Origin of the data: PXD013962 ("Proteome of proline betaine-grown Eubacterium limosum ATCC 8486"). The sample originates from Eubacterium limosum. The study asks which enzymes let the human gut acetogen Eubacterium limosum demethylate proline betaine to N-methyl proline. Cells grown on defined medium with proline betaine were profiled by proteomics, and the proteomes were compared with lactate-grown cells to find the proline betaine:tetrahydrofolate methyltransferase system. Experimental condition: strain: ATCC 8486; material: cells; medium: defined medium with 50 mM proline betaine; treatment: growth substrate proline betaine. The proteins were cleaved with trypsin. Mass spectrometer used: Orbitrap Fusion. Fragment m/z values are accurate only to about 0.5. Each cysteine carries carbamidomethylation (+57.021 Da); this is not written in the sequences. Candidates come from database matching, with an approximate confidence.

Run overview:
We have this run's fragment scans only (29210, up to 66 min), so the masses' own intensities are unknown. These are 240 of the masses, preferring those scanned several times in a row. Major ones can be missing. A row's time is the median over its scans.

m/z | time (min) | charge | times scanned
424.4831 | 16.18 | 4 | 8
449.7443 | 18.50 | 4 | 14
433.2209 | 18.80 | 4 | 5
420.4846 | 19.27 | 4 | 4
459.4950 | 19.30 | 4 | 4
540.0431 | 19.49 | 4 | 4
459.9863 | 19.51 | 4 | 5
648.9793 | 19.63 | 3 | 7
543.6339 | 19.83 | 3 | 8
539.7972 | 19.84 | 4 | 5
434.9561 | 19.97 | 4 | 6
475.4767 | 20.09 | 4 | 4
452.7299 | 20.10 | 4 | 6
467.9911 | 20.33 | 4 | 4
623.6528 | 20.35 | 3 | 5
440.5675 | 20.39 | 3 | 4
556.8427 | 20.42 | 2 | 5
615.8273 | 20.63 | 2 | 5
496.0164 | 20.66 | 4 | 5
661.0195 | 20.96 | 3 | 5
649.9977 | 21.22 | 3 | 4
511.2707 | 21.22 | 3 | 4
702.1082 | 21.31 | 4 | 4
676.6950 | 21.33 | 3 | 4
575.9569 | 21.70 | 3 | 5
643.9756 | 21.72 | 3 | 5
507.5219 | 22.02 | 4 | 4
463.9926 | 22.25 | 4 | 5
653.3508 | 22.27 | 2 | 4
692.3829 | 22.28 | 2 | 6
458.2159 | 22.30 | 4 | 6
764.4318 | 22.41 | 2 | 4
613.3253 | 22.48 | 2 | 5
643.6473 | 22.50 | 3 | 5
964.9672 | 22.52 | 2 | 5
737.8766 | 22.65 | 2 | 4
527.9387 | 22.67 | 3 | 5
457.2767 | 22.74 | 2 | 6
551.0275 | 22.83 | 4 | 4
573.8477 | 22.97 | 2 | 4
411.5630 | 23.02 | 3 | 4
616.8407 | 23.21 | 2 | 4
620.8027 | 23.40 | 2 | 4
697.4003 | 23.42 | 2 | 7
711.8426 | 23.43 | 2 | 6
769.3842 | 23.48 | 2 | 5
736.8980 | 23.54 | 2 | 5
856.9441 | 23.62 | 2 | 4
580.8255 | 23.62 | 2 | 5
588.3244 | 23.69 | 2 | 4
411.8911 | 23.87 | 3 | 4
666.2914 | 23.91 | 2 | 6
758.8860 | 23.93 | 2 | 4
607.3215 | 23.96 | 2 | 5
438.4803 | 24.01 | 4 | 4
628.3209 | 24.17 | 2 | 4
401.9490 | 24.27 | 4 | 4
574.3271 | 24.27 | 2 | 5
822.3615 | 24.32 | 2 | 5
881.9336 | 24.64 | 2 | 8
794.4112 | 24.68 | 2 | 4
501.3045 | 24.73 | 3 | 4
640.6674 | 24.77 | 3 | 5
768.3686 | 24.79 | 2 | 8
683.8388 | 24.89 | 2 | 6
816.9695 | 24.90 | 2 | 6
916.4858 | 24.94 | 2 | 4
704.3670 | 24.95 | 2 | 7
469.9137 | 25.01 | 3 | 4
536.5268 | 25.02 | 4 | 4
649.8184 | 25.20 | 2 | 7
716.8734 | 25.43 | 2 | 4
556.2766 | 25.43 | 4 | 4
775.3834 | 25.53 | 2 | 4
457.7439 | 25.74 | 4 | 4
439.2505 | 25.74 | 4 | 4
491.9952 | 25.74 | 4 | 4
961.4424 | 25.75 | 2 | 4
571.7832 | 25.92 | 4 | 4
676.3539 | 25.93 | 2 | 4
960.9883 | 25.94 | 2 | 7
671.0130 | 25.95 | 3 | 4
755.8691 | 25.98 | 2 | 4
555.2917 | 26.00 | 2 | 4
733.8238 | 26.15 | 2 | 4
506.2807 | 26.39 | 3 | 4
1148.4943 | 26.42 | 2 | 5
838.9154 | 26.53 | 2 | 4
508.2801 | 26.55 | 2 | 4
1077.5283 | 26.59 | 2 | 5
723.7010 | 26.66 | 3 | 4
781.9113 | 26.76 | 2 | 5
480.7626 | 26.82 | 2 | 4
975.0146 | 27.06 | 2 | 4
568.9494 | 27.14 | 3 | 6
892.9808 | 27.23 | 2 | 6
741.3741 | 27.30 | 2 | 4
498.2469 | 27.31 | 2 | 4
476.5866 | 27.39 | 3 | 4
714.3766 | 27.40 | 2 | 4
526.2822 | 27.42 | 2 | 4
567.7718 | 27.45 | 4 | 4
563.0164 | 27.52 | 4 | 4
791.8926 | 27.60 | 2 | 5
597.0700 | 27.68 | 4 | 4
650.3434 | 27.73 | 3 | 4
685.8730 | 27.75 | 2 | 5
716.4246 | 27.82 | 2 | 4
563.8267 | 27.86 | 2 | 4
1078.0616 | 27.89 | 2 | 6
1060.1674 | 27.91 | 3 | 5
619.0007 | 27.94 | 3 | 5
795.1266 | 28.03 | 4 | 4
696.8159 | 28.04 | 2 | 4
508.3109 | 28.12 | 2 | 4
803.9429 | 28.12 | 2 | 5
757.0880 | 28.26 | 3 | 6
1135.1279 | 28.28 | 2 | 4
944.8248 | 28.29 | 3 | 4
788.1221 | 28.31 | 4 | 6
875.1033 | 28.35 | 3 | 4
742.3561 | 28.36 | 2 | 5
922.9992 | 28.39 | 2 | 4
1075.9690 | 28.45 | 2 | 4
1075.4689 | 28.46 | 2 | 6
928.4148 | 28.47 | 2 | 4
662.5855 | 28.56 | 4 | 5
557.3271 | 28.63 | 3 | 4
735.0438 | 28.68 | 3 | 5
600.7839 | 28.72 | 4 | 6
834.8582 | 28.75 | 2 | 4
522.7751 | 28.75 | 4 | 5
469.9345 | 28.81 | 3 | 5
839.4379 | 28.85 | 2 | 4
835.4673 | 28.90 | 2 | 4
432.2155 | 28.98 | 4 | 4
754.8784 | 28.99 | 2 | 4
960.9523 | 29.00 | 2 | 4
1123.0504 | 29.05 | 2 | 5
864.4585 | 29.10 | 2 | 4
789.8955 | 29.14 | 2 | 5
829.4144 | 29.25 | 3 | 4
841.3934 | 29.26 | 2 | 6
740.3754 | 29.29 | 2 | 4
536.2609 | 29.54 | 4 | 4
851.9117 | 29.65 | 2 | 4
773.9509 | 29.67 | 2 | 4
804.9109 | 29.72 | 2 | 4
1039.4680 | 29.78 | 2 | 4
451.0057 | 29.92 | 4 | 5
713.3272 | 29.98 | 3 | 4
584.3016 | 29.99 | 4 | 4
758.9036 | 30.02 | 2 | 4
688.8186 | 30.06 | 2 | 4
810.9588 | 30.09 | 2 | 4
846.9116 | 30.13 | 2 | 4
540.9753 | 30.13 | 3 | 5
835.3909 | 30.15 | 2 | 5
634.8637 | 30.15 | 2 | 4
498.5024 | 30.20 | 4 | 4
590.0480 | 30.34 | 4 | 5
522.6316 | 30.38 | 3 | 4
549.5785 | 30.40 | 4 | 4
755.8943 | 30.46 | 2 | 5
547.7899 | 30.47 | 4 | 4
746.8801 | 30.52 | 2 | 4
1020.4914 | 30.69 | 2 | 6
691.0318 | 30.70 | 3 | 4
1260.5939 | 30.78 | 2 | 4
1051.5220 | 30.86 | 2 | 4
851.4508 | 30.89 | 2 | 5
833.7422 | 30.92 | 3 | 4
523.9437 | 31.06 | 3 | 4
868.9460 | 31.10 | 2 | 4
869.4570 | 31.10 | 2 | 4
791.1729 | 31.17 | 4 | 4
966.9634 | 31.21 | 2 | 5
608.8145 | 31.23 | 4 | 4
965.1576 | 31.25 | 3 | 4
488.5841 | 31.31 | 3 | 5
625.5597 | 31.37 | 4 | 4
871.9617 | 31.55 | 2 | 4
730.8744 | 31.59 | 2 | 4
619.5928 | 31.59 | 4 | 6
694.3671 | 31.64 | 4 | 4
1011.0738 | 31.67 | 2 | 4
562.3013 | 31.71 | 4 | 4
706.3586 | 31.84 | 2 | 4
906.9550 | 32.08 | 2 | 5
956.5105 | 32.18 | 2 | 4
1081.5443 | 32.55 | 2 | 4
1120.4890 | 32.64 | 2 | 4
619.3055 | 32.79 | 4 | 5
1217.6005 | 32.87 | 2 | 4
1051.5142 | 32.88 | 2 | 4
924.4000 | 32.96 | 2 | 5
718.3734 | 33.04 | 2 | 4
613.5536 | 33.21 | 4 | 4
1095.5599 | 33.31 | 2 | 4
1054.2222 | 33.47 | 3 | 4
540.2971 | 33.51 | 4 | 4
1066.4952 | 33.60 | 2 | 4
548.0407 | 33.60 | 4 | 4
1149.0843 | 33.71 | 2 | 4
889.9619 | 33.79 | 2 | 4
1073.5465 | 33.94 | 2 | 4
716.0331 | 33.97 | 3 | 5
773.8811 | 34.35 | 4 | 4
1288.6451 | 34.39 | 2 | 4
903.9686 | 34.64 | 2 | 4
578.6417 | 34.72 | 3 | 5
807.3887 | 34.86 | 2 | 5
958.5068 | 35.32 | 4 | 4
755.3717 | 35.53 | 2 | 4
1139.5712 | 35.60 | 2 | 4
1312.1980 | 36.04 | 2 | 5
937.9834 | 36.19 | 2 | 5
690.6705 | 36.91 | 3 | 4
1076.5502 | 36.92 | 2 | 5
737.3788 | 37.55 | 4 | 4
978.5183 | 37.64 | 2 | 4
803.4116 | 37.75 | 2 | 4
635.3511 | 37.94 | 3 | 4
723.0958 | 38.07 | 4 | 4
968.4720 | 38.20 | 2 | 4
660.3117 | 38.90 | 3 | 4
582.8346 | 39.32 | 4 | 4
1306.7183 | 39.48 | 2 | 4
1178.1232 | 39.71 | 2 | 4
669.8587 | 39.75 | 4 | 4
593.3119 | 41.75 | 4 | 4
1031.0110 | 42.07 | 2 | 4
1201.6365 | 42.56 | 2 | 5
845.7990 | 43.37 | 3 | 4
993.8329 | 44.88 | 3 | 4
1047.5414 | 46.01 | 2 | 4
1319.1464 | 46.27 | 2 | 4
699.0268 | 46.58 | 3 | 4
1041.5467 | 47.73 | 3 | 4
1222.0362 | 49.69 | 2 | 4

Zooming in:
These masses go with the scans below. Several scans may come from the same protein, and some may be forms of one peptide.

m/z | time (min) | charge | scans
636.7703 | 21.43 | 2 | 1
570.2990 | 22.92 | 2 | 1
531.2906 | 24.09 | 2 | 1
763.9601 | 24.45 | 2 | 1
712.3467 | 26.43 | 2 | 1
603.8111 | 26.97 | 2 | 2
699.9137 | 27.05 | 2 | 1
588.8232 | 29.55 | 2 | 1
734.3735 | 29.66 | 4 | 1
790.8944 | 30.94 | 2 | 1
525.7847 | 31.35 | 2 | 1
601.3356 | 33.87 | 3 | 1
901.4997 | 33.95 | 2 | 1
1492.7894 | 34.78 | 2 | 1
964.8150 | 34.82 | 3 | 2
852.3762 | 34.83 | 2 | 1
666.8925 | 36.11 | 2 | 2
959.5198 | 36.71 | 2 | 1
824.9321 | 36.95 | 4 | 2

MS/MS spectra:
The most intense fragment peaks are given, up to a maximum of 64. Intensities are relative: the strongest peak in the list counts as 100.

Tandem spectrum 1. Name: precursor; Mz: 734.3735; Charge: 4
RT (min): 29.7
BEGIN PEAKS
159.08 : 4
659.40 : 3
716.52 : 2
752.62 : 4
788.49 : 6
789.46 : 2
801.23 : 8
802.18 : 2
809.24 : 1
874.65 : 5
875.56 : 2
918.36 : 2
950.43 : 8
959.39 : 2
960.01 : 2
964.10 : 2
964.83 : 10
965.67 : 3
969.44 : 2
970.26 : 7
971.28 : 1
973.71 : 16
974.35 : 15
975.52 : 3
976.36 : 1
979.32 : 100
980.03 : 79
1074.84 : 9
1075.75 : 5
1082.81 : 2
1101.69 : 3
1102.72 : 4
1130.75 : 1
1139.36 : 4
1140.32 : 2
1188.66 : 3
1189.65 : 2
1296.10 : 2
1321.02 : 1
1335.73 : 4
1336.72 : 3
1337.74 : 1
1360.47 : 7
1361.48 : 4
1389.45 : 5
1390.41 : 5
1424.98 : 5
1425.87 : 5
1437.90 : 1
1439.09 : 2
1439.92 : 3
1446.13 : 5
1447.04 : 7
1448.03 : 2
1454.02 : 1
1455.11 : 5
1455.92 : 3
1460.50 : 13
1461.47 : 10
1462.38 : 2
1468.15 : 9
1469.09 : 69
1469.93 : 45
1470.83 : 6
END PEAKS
Fragment matches: none
Top candidate: no confident match

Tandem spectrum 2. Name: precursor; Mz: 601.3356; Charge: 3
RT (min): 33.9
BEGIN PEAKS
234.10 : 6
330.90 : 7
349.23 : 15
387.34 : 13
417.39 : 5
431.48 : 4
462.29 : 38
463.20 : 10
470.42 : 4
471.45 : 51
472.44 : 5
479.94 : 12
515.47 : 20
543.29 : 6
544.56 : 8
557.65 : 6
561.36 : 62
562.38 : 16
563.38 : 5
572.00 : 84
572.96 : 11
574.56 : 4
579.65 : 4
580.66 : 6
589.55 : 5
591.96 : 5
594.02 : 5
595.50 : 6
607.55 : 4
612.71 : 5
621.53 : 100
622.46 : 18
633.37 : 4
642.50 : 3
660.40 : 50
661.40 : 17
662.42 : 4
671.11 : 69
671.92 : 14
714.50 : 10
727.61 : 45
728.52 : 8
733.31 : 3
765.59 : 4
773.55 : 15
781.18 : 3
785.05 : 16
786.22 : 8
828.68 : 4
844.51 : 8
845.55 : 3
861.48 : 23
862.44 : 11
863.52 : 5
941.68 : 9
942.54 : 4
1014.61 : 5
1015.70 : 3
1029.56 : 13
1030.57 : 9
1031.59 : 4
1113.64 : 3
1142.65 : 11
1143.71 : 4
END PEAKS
Fragment matches: {"621.53": "b11++", "572.00": "b10++", "671.11": "b12++", "561.36": "y5", "471.45": "y9++", "660.40": "y6", "727.61": "b13++", "462.29": "y4", "861.48": "b7", "515.47": "b9++", "661.40": "y6 iso1", "562.38": "y5 iso1", "785.05": "b14++", "773.55": "y7", "349.23": "y3", "1029.56": "b9", "387.34": "y7++", "479.94": "b8++", "1142.65": "b10", "862.44": "b7 iso1", "463.20": "y4 iso1", "714.50": "b6", "1030.57": "b9 iso1", "941.68": "y9", "844.51": "y8", "330.90": "y6++", "234.10": "y2", "543.29": "y5-H2O", "1143.71": "b10 iso1", "942.54": "y9 iso1", "470.42": "b4", "642.50": "y6-H2O", "781.18": "y14++", "845.55": "y8 iso1"}
Top candidate: KLEVEDFPALVVIDSK
Confidence in the match: secure, 99%
Protein: Fe-S-containing hydro-lyase (B2M23_15605, A0AAC9QW79)

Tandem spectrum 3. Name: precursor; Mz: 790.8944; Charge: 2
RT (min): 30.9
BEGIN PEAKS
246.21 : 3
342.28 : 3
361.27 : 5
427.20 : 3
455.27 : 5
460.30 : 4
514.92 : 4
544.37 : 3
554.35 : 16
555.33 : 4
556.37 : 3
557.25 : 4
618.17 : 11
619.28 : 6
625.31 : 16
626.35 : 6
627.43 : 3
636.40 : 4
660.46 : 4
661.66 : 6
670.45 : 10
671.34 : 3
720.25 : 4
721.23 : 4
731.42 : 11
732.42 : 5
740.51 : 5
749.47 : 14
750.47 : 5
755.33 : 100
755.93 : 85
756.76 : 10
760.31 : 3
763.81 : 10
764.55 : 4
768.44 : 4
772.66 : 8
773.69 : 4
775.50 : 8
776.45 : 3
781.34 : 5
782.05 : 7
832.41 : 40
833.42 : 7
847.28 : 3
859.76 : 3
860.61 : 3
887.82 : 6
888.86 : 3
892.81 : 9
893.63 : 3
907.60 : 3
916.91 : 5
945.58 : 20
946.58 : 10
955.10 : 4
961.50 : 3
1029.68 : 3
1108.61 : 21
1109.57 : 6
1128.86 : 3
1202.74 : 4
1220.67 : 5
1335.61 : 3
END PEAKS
Fragment matches: {"832.41": "y8", "1108.61": "y10", "945.58": "y9", "749.47": "b6", "731.42": "b6-H2O", "946.58": "y9 iso1", "775.50": "y7", "833.42": "y8 iso1", "782.05": "p-H2O++", "1109.57": "y10 iso1", "1220.67": "b11", "750.47": "b6 iso1", "455.27": "b4-H2O", "361.27": "y3", "636.40": "b5", "1202.74": "b11-H2O", "460.30": "y4", "660.46": "y6", "776.45": "y7 iso1", "1335.61": "b12", "246.21": "y2", "342.28": "b3-H2O"}
Top candidate: EETLYIGDSLVDAR
Confidence in the match: secure, 99%
Protein: Serine kinase (B2M23_04605, A0AAC9QSM1)

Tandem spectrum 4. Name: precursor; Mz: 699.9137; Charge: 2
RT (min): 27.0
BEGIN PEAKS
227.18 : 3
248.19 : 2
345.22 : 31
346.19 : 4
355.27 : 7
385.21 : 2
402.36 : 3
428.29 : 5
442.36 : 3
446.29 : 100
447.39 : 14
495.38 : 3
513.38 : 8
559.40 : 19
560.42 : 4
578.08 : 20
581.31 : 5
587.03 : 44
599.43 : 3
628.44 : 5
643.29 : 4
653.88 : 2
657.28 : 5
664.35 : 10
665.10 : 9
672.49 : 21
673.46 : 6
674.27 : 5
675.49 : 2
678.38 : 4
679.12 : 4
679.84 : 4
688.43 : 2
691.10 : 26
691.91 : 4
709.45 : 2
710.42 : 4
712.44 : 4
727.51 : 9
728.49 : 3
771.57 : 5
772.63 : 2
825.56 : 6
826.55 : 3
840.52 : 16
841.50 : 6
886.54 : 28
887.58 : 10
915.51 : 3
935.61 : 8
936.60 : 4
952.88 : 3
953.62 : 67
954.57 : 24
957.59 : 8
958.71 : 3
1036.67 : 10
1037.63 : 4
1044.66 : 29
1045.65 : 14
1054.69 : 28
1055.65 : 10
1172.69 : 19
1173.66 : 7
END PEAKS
Fragment matches: {"446.29": "y4", "953.62": "b9", "587.03": "y11++", "345.22": "y3", "1044.66": "y10", "1054.69": "b10", "886.54": "y8", "691.10": "p-H2O++", "954.57": "b9 iso1", "672.49": "y6", "578.08": "y11-H2O++", "559.40": "y5", "1172.69": "y11", "840.52": "b8", "1045.65": "y10 iso1", "447.39": "y4 iso1", "1036.67": "b10-H2O", "1055.65": "b10 iso1", "887.58": "y8 iso1", "727.51": "b7", "513.38": "b5", "957.59": "y9", "935.61": "b9-H2O", "355.27": "b3", "1173.66": "y11 iso1", "673.46": "y6 iso1", "841.50": "b8 iso1", "628.44": "b6", "771.57": "y7", "428.29": "y4-H2O", "560.42": "y5 iso1", "710.42": "b7-NH3", "958.71": "y9 iso1", "495.38": "b5-H2O", "227.18": "b2", "442.36": "b4", "728.49": "b7 iso1", "772.63": "y7 iso1", "709.45": "b7-H2O", "248.19": "y2"}
Top candidate: ILQSADVIITPTK
Confidence in the match: secure, 99%
Protein: Precorrin-2 C(20)-methyltransferase (cobI, A0ABT5URA4)

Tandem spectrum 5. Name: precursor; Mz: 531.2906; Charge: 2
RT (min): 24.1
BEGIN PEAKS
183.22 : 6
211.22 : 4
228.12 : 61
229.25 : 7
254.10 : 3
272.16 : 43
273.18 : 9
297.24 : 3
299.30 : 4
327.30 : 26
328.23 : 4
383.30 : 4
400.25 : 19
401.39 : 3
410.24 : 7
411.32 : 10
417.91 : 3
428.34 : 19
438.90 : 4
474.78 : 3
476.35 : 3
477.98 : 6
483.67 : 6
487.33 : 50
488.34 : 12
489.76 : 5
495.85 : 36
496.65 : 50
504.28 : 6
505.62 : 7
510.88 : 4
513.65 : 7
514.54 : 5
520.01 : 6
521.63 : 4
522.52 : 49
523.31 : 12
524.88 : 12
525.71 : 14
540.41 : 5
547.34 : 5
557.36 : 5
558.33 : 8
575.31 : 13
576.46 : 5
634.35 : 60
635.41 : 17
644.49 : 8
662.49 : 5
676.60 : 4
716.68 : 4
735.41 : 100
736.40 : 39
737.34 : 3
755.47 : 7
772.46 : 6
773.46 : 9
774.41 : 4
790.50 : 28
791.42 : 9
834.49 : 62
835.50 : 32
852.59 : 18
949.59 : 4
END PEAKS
Fragment matches: {"735.41": "y6", "834.49": "y7", "228.12": "b2", "634.35": "y5", "487.33": "y4", "522.52": "p-H2O++", "272.16": "y2", "736.40": "y6 iso1", "835.50": "y7 iso1", "790.50": "b7", "327.30": "b3", "400.25": "y3", "428.34": "b4", "635.41": "y5 iso1", "575.31": "b5", "488.34": "y4 iso1", "411.32": "b4-NH3", "773.46": "b7-NH3", "791.42": "b7 iso1", "558.33": "b5-NH3", "410.24": "b4-H2O", "772.46": "b7-H2O", "557.36": "b5-H2O", "547.34": "a5", "576.46": "b5 iso1", "662.49": "b6", "299.30": "a3", "211.22": "b2-NH3", "774.41": "b7-NH3 iso1", "383.30": "y3-NH3", "401.39": "y3 iso1", "474.78": "y8++", "254.10": "y2-H2O"}
Top candidate: INVTFSQPR
Confidence in the match: secure, 99%
Protein: DUF2207 domain-containing protein (PTZ04_14355, A0ABT5UR45)

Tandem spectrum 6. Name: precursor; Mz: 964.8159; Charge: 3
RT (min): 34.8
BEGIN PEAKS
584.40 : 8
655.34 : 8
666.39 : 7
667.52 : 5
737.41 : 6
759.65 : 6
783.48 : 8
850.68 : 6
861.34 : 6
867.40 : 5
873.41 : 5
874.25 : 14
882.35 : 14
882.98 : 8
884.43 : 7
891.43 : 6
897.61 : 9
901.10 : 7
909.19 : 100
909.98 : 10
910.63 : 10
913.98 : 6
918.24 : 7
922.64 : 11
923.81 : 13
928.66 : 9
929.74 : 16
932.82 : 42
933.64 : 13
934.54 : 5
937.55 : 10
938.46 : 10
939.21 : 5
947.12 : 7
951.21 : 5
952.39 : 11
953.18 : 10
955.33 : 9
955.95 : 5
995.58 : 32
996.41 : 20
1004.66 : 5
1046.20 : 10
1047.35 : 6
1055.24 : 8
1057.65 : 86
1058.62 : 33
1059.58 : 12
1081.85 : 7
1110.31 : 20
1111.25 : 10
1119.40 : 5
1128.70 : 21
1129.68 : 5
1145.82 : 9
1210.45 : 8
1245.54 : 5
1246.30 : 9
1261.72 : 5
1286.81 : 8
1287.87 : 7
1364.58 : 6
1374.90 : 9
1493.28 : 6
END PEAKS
Fragment matches: {"909.19": "b19-H2O++", "1057.65": "y9", "1058.62": "y9 iso1", "995.58": "y18-H2O++", "1128.70": "y10", "1110.31": "y21-H2O++", "882.35": "b18++", "1046.20": "y19-H2O++", "1374.90": "b14", "1145.82": "y22-H2O++", "783.48": "b9", "1055.24": "y19++", "1286.81": "y12", "655.34": "b7", "584.40": "b6", "1287.87": "y12 iso1", "884.43": "b10", "918.24": "b19++", "867.40": "b10-NH3", "1129.68": "y10 iso1", "1119.40": "y21++", "1004.66": "y18++"}
Top candidate: AIAQAEAGATYIDVCAGTAPEIELESLK isolated at M+1
Confidence in the match: probable, 90%
Protein: Methylcorrinoid:tetrahydrofolate methyltransferase (mtqA, P0DX08)

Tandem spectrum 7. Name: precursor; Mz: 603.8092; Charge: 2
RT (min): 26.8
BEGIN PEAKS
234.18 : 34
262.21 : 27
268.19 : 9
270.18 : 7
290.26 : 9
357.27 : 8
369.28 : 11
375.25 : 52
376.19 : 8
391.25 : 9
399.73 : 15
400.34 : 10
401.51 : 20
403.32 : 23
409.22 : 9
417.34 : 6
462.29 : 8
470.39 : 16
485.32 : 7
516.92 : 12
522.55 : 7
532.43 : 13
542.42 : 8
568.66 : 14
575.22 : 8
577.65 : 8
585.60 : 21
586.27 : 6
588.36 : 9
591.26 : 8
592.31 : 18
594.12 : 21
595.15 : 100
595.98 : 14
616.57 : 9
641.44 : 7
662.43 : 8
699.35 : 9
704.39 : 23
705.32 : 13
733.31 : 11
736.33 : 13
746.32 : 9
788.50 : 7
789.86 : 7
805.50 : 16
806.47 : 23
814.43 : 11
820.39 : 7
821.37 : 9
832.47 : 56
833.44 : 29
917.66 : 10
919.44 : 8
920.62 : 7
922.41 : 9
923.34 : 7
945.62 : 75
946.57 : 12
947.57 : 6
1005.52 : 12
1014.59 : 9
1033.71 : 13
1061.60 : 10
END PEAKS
Fragment matches: {"595.15": "p-H2O++", "945.62": "y8", "832.47": "y7", "375.25": "b3", "234.18": "a2", "833.44": "y7 iso1", "262.21": "b2", "704.39": "y6", "403.32": "y3", "532.43": "y4", "705.32": "y6 iso1", "946.57": "y8 iso1", "917.66": "b8", "290.26": "y2", "1014.59": "b9-H2O", "376.19": "b3 iso1", "357.27": "b3-H2O", "485.32": "b4-H2O"}
Top candidate: NFIQTAELDR
Confidence in the match: secure, 99%
Protein: DUF2207 domain-containing protein (PTZ04_14355, A0ABT5UR45)

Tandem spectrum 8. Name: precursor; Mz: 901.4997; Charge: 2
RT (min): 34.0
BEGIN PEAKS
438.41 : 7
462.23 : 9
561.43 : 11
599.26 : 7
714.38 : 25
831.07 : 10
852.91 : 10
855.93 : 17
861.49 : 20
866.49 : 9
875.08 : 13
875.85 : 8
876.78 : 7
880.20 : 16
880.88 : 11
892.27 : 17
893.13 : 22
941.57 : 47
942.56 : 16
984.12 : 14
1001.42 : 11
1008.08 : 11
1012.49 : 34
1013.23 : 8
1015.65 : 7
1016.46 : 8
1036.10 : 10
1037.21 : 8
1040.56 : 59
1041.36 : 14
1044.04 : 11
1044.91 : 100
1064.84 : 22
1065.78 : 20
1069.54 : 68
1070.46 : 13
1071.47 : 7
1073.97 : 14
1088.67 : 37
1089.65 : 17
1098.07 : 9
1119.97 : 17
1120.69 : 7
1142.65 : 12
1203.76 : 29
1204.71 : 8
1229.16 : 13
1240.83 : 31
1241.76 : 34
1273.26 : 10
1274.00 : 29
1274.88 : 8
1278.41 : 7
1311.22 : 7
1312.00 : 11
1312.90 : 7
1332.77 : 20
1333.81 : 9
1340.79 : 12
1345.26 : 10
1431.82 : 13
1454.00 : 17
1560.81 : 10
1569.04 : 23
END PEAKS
The same neutral mass as scan 2, in a different charge state and at about the same time. The peaks in common include scan 2's b6, b7, b10, y4, y5 and y9.
Fragment matches: {"941.57": "y9", "1088.67": "y10", "1012.49": "b9-NH3", "1241.76": "b11", "1203.76": "y11", "714.38": "b6", "1569.04": "b14", "861.49": "b7", "1332.77": "y12", "1089.65": "y10 iso1", "1454.00": "b13", "942.56": "y9 iso1", "1431.82": "y13", "1340.79": "b12", "1142.65": "b10", "561.43": "y5", "1560.81": "y14", "462.23": "y4", "1333.81": "y12 iso1", "1204.71": "y11 iso1", "599.26": "b5"}
Top candidate: KLEVEDFPALVVIDSK
Confidence in the match: secure, 99%
Protein: Fe-S-containing hydro-lyase (B2M23_15605, A0AAC9QW79)

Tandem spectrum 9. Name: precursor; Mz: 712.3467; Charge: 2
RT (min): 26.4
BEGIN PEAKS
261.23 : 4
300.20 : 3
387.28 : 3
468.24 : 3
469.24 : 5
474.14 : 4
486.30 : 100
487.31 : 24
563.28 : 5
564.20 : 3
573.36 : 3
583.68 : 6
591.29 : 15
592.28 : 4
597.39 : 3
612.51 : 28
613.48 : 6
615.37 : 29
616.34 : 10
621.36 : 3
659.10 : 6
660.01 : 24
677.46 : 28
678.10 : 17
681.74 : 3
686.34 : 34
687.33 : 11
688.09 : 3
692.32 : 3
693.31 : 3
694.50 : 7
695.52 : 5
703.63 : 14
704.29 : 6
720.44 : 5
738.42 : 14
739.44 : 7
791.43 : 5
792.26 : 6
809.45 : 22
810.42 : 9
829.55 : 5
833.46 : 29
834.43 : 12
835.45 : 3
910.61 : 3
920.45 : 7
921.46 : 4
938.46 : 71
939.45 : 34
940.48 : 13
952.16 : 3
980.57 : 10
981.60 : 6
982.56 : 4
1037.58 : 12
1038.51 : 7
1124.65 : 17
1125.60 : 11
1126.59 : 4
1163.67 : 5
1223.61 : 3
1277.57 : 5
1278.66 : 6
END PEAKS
Fragment matches: {"486.30": "y4", "938.46": "b9", "686.34": "y6", "939.45": "b9 iso1", "833.46": "y7", "615.37": "y5", "612.51": "y11++", "487.31": "y4 iso1", "809.45": "b8", "1124.65": "y10", "591.29": "b6", "703.63": "p-H2O++", "738.42": "b7", "1037.58": "y9", "834.43": "y7 iso1", "1125.60": "y10 iso1", "687.33": "y6 iso1", "980.57": "y8", "616.34": "y5 iso1", "810.42": "b8 iso1", "1038.51": "y9 iso1", "920.45": "b9-H2O", "739.44": "b7 iso1", "981.60": "y8 iso1", "791.43": "b8-H2O", "1163.67": "b11", "1277.57": "b12", "720.44": "b7-H2O", "469.24": "y4-NH3", "261.23": "y2", "592.28": "b6 iso1", "921.46": "b9-H2O iso1", "597.39": "y5-H2O", "1223.61": "y11", "468.24": "y4-H2O", "300.20": "b3", "387.28": "b4", "573.36": "b6-H2O"}
Top candidate: AEVSGFFAEPQNK
Confidence in the match: secure, 99%
Protein: DUF2207 domain-containing protein (PTZ04_14355, A0ABT5UR45)

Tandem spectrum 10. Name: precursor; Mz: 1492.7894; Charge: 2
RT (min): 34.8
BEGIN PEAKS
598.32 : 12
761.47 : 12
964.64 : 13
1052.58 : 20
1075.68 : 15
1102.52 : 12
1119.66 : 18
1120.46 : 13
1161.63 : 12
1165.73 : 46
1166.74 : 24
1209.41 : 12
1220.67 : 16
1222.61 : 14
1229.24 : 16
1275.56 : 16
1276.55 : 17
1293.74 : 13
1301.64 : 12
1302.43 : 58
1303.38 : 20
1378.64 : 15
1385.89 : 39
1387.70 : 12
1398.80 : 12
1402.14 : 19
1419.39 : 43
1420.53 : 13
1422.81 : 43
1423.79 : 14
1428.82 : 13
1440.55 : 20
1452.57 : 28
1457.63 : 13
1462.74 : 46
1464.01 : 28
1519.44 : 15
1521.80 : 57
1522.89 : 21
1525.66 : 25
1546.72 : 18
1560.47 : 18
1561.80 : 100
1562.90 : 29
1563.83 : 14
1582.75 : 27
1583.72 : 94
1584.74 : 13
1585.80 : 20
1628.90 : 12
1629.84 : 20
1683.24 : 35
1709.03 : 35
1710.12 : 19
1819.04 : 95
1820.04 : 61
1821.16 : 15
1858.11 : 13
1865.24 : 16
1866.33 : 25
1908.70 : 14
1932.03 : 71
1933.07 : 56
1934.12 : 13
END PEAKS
Fragment matches: none
Top candidate: not identified

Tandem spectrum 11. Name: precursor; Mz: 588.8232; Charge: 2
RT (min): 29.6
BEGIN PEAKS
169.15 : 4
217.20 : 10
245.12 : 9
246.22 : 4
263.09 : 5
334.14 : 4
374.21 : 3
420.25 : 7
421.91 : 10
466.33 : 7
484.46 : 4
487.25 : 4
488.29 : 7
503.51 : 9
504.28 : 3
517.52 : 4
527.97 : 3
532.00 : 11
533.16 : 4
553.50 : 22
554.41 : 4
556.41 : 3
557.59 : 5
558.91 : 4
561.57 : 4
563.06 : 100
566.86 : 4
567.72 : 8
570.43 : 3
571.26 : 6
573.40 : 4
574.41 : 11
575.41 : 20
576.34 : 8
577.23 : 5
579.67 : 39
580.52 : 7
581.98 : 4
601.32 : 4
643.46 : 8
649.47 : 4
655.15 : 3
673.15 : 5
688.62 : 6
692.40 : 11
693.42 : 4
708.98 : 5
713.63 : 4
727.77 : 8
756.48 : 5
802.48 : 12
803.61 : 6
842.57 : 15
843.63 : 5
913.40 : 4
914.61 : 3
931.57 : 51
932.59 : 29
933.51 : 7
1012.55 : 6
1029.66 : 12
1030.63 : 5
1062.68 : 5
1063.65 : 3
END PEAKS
Fragment matches: {"931.57": "y8", "579.67": "p-H2O++", "932.59": "y8 iso1", "575.41": "y5", "1029.66": "b9", "802.48": "y7", "532.00": "y9++", "217.20": "a2", "245.12": "b2", "576.34": "y5 iso1", "466.33": "y8++", "803.61": "y7 iso1", "1012.55": "b9-NH3", "1030.63": "b9 iso1", "1062.68": "y9", "601.32": "b5", "246.22": "y2", "573.40": "a5", "374.21": "b3", "1063.65": "y9 iso1"}
Top candidate: IMENLSELVK isolated at M+1
Confidence in the match: secure, 99%
Protein: Serine kinase (B2M23_04605, A0AAC9QSM1)

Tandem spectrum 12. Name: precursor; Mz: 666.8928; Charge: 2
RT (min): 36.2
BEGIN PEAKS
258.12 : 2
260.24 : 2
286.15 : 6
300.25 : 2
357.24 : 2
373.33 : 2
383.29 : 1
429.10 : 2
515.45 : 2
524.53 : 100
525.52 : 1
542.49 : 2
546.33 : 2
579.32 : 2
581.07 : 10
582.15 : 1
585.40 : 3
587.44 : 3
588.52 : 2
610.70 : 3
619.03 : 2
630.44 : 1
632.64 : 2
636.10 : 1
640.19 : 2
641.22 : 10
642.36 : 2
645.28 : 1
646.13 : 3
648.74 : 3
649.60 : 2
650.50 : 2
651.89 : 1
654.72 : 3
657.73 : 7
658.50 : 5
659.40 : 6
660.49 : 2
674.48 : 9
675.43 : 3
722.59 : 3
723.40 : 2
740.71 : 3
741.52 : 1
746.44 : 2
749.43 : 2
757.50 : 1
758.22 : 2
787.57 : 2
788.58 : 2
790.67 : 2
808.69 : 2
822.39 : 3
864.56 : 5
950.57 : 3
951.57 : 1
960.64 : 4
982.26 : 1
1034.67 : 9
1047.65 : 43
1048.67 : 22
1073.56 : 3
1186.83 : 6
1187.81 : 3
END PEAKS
Fragment matches: {"524.53": "y9++", "1047.65": "y9", "1048.67": "y9 iso1", "581.07": "y10++", "641.22": "b6-H2O", "674.48": "y6", "659.40": "b6", "1186.83": "b11", "286.15": "b3", "960.64": "b9", "1187.81": "b11 iso1", "675.43": "y6 iso1", "950.57": "y8", "1073.56": "b10", "587.44": "y5", "746.44": "b7", "787.57": "y7", "260.24": "y2", "373.33": "y3", "660.49": "b6 iso1", "788.58": "y7 iso1", "951.57": "y8 iso1"}
Top candidate: GDIPYLSTLLIK
Confidence in the match: secure, 99%
Protein: Precorrin-2 C(20)-methyltransferase (cobI, A0ABT5URA4)

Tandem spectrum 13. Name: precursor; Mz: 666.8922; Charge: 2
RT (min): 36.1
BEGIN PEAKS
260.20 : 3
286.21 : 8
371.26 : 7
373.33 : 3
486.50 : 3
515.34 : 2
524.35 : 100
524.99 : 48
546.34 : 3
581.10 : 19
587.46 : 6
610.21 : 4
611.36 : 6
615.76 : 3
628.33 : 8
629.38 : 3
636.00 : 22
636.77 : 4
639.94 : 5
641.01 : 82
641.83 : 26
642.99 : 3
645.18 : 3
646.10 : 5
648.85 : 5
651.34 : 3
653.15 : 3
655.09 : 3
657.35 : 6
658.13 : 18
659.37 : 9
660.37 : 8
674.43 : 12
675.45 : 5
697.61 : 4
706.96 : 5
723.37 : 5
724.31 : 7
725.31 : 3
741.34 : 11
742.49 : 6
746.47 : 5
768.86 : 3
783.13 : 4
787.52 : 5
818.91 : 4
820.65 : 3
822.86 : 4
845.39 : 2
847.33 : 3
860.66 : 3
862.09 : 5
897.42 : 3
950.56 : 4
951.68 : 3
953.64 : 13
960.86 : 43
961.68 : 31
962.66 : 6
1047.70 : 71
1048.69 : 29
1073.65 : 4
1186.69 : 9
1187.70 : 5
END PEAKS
The same precursor as scan 12 and at about the same time. Recurring here: scan 12's y3, y5, y6, y7, y8, y9, y9++ and y10++.
Fragment matches: {"524.35": "y9++", "1047.70": "y9", "1048.69": "y9 iso1", "581.10": "y10++", "658.13": "p-H2O++", "674.43": "y6", "1186.69": "b11", "286.21": "b3", "587.46": "y5", "1187.70": "b11 iso1", "675.45": "y6 iso1", "787.52": "y7", "746.47": "b7", "950.56": "y8", "1073.65": "b10", "486.50": "y4", "260.20": "y2", "373.33": "y3", "546.34": "b5"}
Top candidate: GDIPYLSTLLIK
Confidence in the match: secure, 99%
Protein: Precorrin-2 C(20)-methyltransferase (cobI, A0ABT5URA4)

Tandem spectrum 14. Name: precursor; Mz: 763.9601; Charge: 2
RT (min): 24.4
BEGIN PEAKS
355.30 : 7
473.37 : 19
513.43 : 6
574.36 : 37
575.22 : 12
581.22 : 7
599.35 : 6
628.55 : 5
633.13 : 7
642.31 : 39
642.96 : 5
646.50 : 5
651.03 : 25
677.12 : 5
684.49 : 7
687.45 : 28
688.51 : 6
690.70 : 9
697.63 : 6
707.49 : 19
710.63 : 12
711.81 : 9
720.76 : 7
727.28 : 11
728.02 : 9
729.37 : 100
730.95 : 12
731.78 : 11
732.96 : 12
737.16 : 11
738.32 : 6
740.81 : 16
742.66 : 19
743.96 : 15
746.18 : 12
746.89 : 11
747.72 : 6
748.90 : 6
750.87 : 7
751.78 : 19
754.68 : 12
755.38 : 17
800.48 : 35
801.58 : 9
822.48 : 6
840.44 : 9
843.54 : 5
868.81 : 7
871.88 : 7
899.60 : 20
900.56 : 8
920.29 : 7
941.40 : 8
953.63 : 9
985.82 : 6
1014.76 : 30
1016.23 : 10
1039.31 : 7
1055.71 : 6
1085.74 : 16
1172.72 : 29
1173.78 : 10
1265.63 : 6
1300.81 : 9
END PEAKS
Relative to scan 4, this peptide measures about 128.09 Da heavier. Recurring here: scan 4's b3, b5, b7, b8 and b9. Shifted by that mass: that scan's y3 to 473.37 (y4 here), y4 to 574.36 (y5 here), y5 to 687.45 (y6 here), y6 to 800.48 (y7 here), y7 to 899.60 (y8 here).
Fragment matches: {"574.36": "y5", "800.48": "y7", "1014.76": "y9", "1172.72": "y11", "687.45": "y6", "651.03": "y12++", "899.60": "y8", "707.49": "y13++", "473.37": "y4", "1085.74": "y10", "575.22": "y5 iso1", "727.28": "b7", "1173.78": "y11 iso1", "840.44": "b8", "953.63": "b9", "801.58": "y7 iso1", "1300.81": "y12", "900.56": "y8 iso1", "355.30": "b3", "822.48": "b8-H2O", "688.51": "y6 iso1", "513.43": "b5"}
Top candidate: ILQSADVIITPTKK
Confidence in the match: secure, 99%
Protein: Precorrin-2 C(20)-methyltransferase (cobI, A0ABT5URA4)

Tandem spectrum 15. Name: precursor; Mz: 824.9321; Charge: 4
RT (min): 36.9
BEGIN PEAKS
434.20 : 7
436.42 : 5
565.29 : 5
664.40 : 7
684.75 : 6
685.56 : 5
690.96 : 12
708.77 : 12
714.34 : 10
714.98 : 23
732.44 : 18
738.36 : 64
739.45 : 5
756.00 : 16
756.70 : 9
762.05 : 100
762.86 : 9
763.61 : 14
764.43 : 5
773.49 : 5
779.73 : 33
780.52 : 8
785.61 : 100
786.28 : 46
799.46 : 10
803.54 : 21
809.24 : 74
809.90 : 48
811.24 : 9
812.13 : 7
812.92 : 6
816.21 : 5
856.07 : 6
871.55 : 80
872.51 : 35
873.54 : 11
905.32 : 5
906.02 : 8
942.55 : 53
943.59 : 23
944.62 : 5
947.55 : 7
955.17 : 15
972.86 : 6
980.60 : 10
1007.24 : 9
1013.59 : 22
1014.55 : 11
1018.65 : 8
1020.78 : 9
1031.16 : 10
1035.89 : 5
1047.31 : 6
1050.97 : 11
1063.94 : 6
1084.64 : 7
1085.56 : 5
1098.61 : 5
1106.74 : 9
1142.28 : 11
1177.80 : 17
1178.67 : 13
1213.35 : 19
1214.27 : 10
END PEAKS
Fragment matches: none
Top candidate: none found

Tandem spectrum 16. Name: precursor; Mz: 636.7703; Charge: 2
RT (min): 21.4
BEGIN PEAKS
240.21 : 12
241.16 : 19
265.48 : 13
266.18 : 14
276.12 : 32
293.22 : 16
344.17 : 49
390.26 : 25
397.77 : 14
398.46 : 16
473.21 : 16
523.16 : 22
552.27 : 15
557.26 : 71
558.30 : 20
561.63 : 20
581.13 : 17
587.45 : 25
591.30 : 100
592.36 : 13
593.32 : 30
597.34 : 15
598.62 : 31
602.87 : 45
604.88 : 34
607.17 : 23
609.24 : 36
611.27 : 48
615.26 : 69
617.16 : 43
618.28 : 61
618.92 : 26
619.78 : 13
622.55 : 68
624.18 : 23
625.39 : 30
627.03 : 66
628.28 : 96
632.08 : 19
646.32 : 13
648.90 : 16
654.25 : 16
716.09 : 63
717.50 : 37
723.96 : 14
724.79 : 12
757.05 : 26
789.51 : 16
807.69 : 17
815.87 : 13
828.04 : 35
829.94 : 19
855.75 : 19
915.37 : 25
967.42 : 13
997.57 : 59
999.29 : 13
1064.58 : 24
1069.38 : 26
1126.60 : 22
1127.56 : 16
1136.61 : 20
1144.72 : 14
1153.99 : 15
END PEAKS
Fragment matches: {"557.26": "y5", "997.57": "b9", "344.17": "b3", "276.12": "y2", "1126.60": "b10", "558.30": "y5 iso1", "473.21": "b4", "1127.56": "b10 iso1"}
Top candidate: NDNENEPALEQ
Confidence in the match: secure, 99%
Protein: Na+/H+ antiporter NhaC (B2M23_04500, A0AAC9W2D9)

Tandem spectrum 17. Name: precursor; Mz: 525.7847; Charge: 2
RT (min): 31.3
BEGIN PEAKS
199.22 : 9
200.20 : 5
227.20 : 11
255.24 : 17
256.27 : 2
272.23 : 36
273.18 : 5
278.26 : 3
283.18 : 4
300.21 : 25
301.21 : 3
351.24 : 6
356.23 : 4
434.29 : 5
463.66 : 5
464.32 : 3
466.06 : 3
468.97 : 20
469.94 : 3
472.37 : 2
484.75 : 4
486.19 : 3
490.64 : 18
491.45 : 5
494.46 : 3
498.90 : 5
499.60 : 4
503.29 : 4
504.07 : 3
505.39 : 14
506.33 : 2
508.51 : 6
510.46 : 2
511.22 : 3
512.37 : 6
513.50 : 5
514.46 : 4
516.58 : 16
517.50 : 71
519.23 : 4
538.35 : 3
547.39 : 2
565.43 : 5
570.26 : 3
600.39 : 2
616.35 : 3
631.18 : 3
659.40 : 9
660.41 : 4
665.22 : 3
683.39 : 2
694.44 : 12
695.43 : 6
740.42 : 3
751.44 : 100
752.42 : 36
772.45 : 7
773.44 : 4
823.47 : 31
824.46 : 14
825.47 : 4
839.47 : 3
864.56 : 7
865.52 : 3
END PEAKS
Fragment matches: {"751.44": "y7", "272.23": "a2", "752.42": "y7 iso1", "300.21": "b2", "516.58": "p-H2O++", "694.44": "y6", "864.56": "y8", "351.24": "y3", "695.43": "y6 iso1", "565.43": "y5", "464.32": "y4", "865.52": "y8 iso1", "486.19": "b4", "547.39": "y5-H2O"}
Top candidate: WLGETLGFK
Confidence in the match: secure, 99%
Protein: DUF2207 domain-containing protein (PTZ04_14355, A0ABT5UR45)

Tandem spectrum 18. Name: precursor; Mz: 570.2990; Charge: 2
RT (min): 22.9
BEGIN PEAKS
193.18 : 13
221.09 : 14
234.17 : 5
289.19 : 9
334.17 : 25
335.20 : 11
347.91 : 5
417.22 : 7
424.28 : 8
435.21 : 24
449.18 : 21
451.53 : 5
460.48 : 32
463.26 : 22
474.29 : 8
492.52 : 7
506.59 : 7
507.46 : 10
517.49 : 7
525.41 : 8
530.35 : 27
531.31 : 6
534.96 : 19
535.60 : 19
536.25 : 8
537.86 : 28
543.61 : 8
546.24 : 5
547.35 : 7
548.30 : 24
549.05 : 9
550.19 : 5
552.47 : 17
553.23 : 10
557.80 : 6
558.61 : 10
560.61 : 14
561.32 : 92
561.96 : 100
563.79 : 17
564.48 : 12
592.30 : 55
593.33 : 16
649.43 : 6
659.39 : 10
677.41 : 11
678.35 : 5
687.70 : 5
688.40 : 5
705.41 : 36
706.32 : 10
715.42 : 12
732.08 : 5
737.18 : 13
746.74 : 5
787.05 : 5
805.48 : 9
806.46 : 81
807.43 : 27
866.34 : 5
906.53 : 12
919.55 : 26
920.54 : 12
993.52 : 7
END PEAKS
Fragment matches: {"561.32": "p-H2O++", "806.46": "y7", "592.30": "y5", "705.41": "y6", "460.48": "y8++", "530.35": "b5-H2O", "807.43": "y7 iso1", "919.55": "y8", "334.17": "b3", "435.21": "b4", "548.30": "b5", "463.26": "y4", "593.33": "y5 iso1", "221.09": "b2", "193.18": "a2", "920.54": "y8 iso1", "906.53": "b8", "335.20": "y3", "677.41": "b6", "706.32": "y6 iso1", "659.39": "b6-H2O", "805.48": "b7", "417.22": "b4-H2O", "993.52": "b9", "649.43": "a6", "234.17": "y2", "688.40": "y6-NH3", "678.35": "b6 iso1"}
Top candidate: GYLTIEQTSK
Confidence in the match: secure, 99%
Protein: DUF2207 domain-containing protein (PTZ04_14355, A0ABT5UR45)

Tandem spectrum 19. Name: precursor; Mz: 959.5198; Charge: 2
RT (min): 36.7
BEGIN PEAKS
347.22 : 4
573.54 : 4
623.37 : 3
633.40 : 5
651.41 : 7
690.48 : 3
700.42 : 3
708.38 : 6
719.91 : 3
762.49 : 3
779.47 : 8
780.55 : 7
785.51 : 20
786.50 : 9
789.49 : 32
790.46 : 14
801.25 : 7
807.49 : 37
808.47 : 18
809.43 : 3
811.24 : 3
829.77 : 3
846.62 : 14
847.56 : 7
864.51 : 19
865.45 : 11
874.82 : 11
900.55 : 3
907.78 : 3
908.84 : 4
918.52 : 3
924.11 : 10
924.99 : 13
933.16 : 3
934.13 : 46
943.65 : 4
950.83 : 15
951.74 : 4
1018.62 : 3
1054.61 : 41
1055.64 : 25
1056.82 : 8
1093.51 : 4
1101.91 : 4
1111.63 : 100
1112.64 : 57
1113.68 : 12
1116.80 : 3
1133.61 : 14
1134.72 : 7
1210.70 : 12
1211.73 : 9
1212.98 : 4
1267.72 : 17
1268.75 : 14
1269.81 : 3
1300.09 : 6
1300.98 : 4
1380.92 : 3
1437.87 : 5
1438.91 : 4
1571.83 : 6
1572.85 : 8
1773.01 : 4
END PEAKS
Fragment matches: {"1111.63": "y11", "1112.64": "y11 iso1", "1054.61": "y10", "807.49": "b8", "789.49": "b8-H2O", "1055.64": "y10 iso1", "785.51": "y7", "864.51": "b9", "808.47": "b8 iso1", "1267.72": "y13", "950.83": "p-H2O++", "1133.61": "b12", "790.46": "b8-H2O iso1", "1268.75": "y13 iso1", "846.62": "b9-H2O", "1210.70": "y12", "874.82": "y17++", "865.45": "b9 iso1", "1211.73": "y12 iso1", "786.50": "y7 iso1", "779.47": "a8", "847.56": "b9-H2O iso1", "651.41": "b6", "1134.72": "b12 iso1", "708.38": "b7", "1571.83": "b16", "1437.87": "y15", "633.40": "b6-H2O", "1438.91": "y15 iso1", "943.65": "b10-H2O", "573.54": "y5", "347.22": "y3", "900.55": "y8", "690.48": "b7-H2O", "1018.62": "b11", "623.37": "a6", "1380.92": "y14"}
Top candidate: GIFYGLGVGPGDPDLLTVK
Confidence in the match: secure, 99%
Protein: Precorrin-2 C(20)-methyltransferase (cobI, A0ABT5URA4)

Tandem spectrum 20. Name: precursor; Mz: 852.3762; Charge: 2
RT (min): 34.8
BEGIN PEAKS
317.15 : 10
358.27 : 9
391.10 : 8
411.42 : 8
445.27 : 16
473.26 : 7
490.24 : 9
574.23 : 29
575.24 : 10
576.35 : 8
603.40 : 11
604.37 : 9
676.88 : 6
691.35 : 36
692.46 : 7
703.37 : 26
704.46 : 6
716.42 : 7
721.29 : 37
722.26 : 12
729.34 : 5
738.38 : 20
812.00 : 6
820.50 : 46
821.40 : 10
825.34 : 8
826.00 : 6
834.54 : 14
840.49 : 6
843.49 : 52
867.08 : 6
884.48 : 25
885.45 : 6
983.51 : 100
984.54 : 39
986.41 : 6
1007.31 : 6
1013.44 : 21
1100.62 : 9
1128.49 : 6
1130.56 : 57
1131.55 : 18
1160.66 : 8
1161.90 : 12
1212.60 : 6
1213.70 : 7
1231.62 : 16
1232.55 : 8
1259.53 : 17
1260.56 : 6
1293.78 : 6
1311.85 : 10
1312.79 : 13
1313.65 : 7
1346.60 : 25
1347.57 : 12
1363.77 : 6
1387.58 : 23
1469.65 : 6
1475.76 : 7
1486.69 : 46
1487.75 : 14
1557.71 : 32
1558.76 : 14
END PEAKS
Fragment matches: {"983.51": "y8", "1130.56": "y9", "843.49": "p-H2O++", "1486.69": "b12", "820.50": "y7", "984.54": "y8 iso1", "721.29": "b6", "691.35": "y6", "1557.71": "b13", "574.23": "b5", "703.37": "b6-H2O", "1346.60": "y11", "884.48": "b7", "1387.58": "b11", "1013.44": "b8", "738.38": "y12++", "1131.55": "y9 iso1", "1259.53": "b10", "1231.62": "y10", "445.27": "y4 or a4", "1558.76": "b13 iso1", "1487.75": "b12 iso1", "722.26": "b6 iso1", "1347.57": "y11 iso1", "317.15": "y3", "821.40": "y7 iso1", "575.24": "b5 iso1", "358.27": "b3", "576.35": "y5", "1232.55": "y10 iso1", "692.46": "y6 iso1", "473.26": "b4", "1213.70": "y10-H2O", "1475.76": "y12", "1260.56": "b10 iso1", "1469.65": "b12-NH3", "1128.49": "b9", "885.45": "b7 iso1", "704.46": "b6-H2O iso1", "729.34": "y12-H2O++"}
Top candidate: DLEDTFYEDMQVAK
Confidence in the match: secure, 99%
Protein: DUF2207 domain-containing protein (PTZ04_14355, A0ABT5UR45)

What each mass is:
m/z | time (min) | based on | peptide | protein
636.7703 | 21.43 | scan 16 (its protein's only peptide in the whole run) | NDNENEPALEQ | Na+/H+ antiporter NhaC (A0AAC9W2D9) (rests on one peptide)
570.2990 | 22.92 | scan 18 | GYLTIEQTSK | DUF2207 domain-containing protein (A0ABT5UR45)
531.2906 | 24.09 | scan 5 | INVTFSQPR | DUF2207 domain-containing protein (A0ABT5UR45)
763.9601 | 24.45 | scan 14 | ILQSADVIITPTKK | cobI
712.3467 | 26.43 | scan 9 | AEVSGFFAEPQNK | DUF2207 domain-containing protein (A0ABT5UR45)
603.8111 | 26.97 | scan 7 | NFIQTAELDR | DUF2207 domain-containing protein (A0ABT5UR45)
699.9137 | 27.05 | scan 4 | ILQSADVIITPTK | cobI
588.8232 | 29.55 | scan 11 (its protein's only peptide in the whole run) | IMENLSELVK isolated at M+1 | Serine kinase (A0AAC9QSM1) (rests on one peptide)
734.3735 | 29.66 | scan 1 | unknown | -
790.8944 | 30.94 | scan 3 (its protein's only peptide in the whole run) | EETLYIGDSLVDAR | Serine kinase (A0AAC9QSM1) (rests on one peptide)
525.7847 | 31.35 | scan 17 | WLGETLGFK | DUF2207 domain-containing protein (A0ABT5UR45)
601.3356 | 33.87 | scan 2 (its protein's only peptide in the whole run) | KLEVEDFPALVVIDSK | Fe-S-containing hydro-lyase (A0AAC9QW79) (rests on one peptide)
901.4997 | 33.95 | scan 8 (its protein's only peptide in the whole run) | KLEVEDFPALVVIDSK | Fe-S-containing hydro-lyase (A0AAC9QW79) (rests on one peptide)
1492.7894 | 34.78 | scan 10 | unknown | -
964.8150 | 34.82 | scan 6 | AIAQAEAGATYIDVCAGTAPEIELESLK isolated at M+1 | mtqA
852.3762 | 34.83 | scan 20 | DLEDTFYEDMQVAK | DUF2207 domain-containing protein (A0ABT5UR45)
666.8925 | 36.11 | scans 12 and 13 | GDIPYLSTLLIK | cobI
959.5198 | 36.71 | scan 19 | GIFYGLGVGPGDPDLLTVK | cobI
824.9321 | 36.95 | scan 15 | unknown | -

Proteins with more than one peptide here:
- Scans 3 and 11: 2 peptides of Serine kinase (B2M23_04605, A0AAC9QSM1). These scans cover residues 160-173 and 203-212 of its 212 residues.
- Scans 4, 12, 13, 14 and 19: 4 peptides of Precorrin-2 C(20)-methyltransferase (cobI, A0ABT5URA4). These scans cover residues 3-21, 25-38 and 221-232 of its 239 residues.
- Scans 5, 7, 9, 17, 18 and 20: 6 peptides of DUF2207 domain-containing protein (PTZ04_14355, A0ABT5UR45). These scans cover residues 52-60, 303-312, 350-376 and 509-527 of its 634 residues.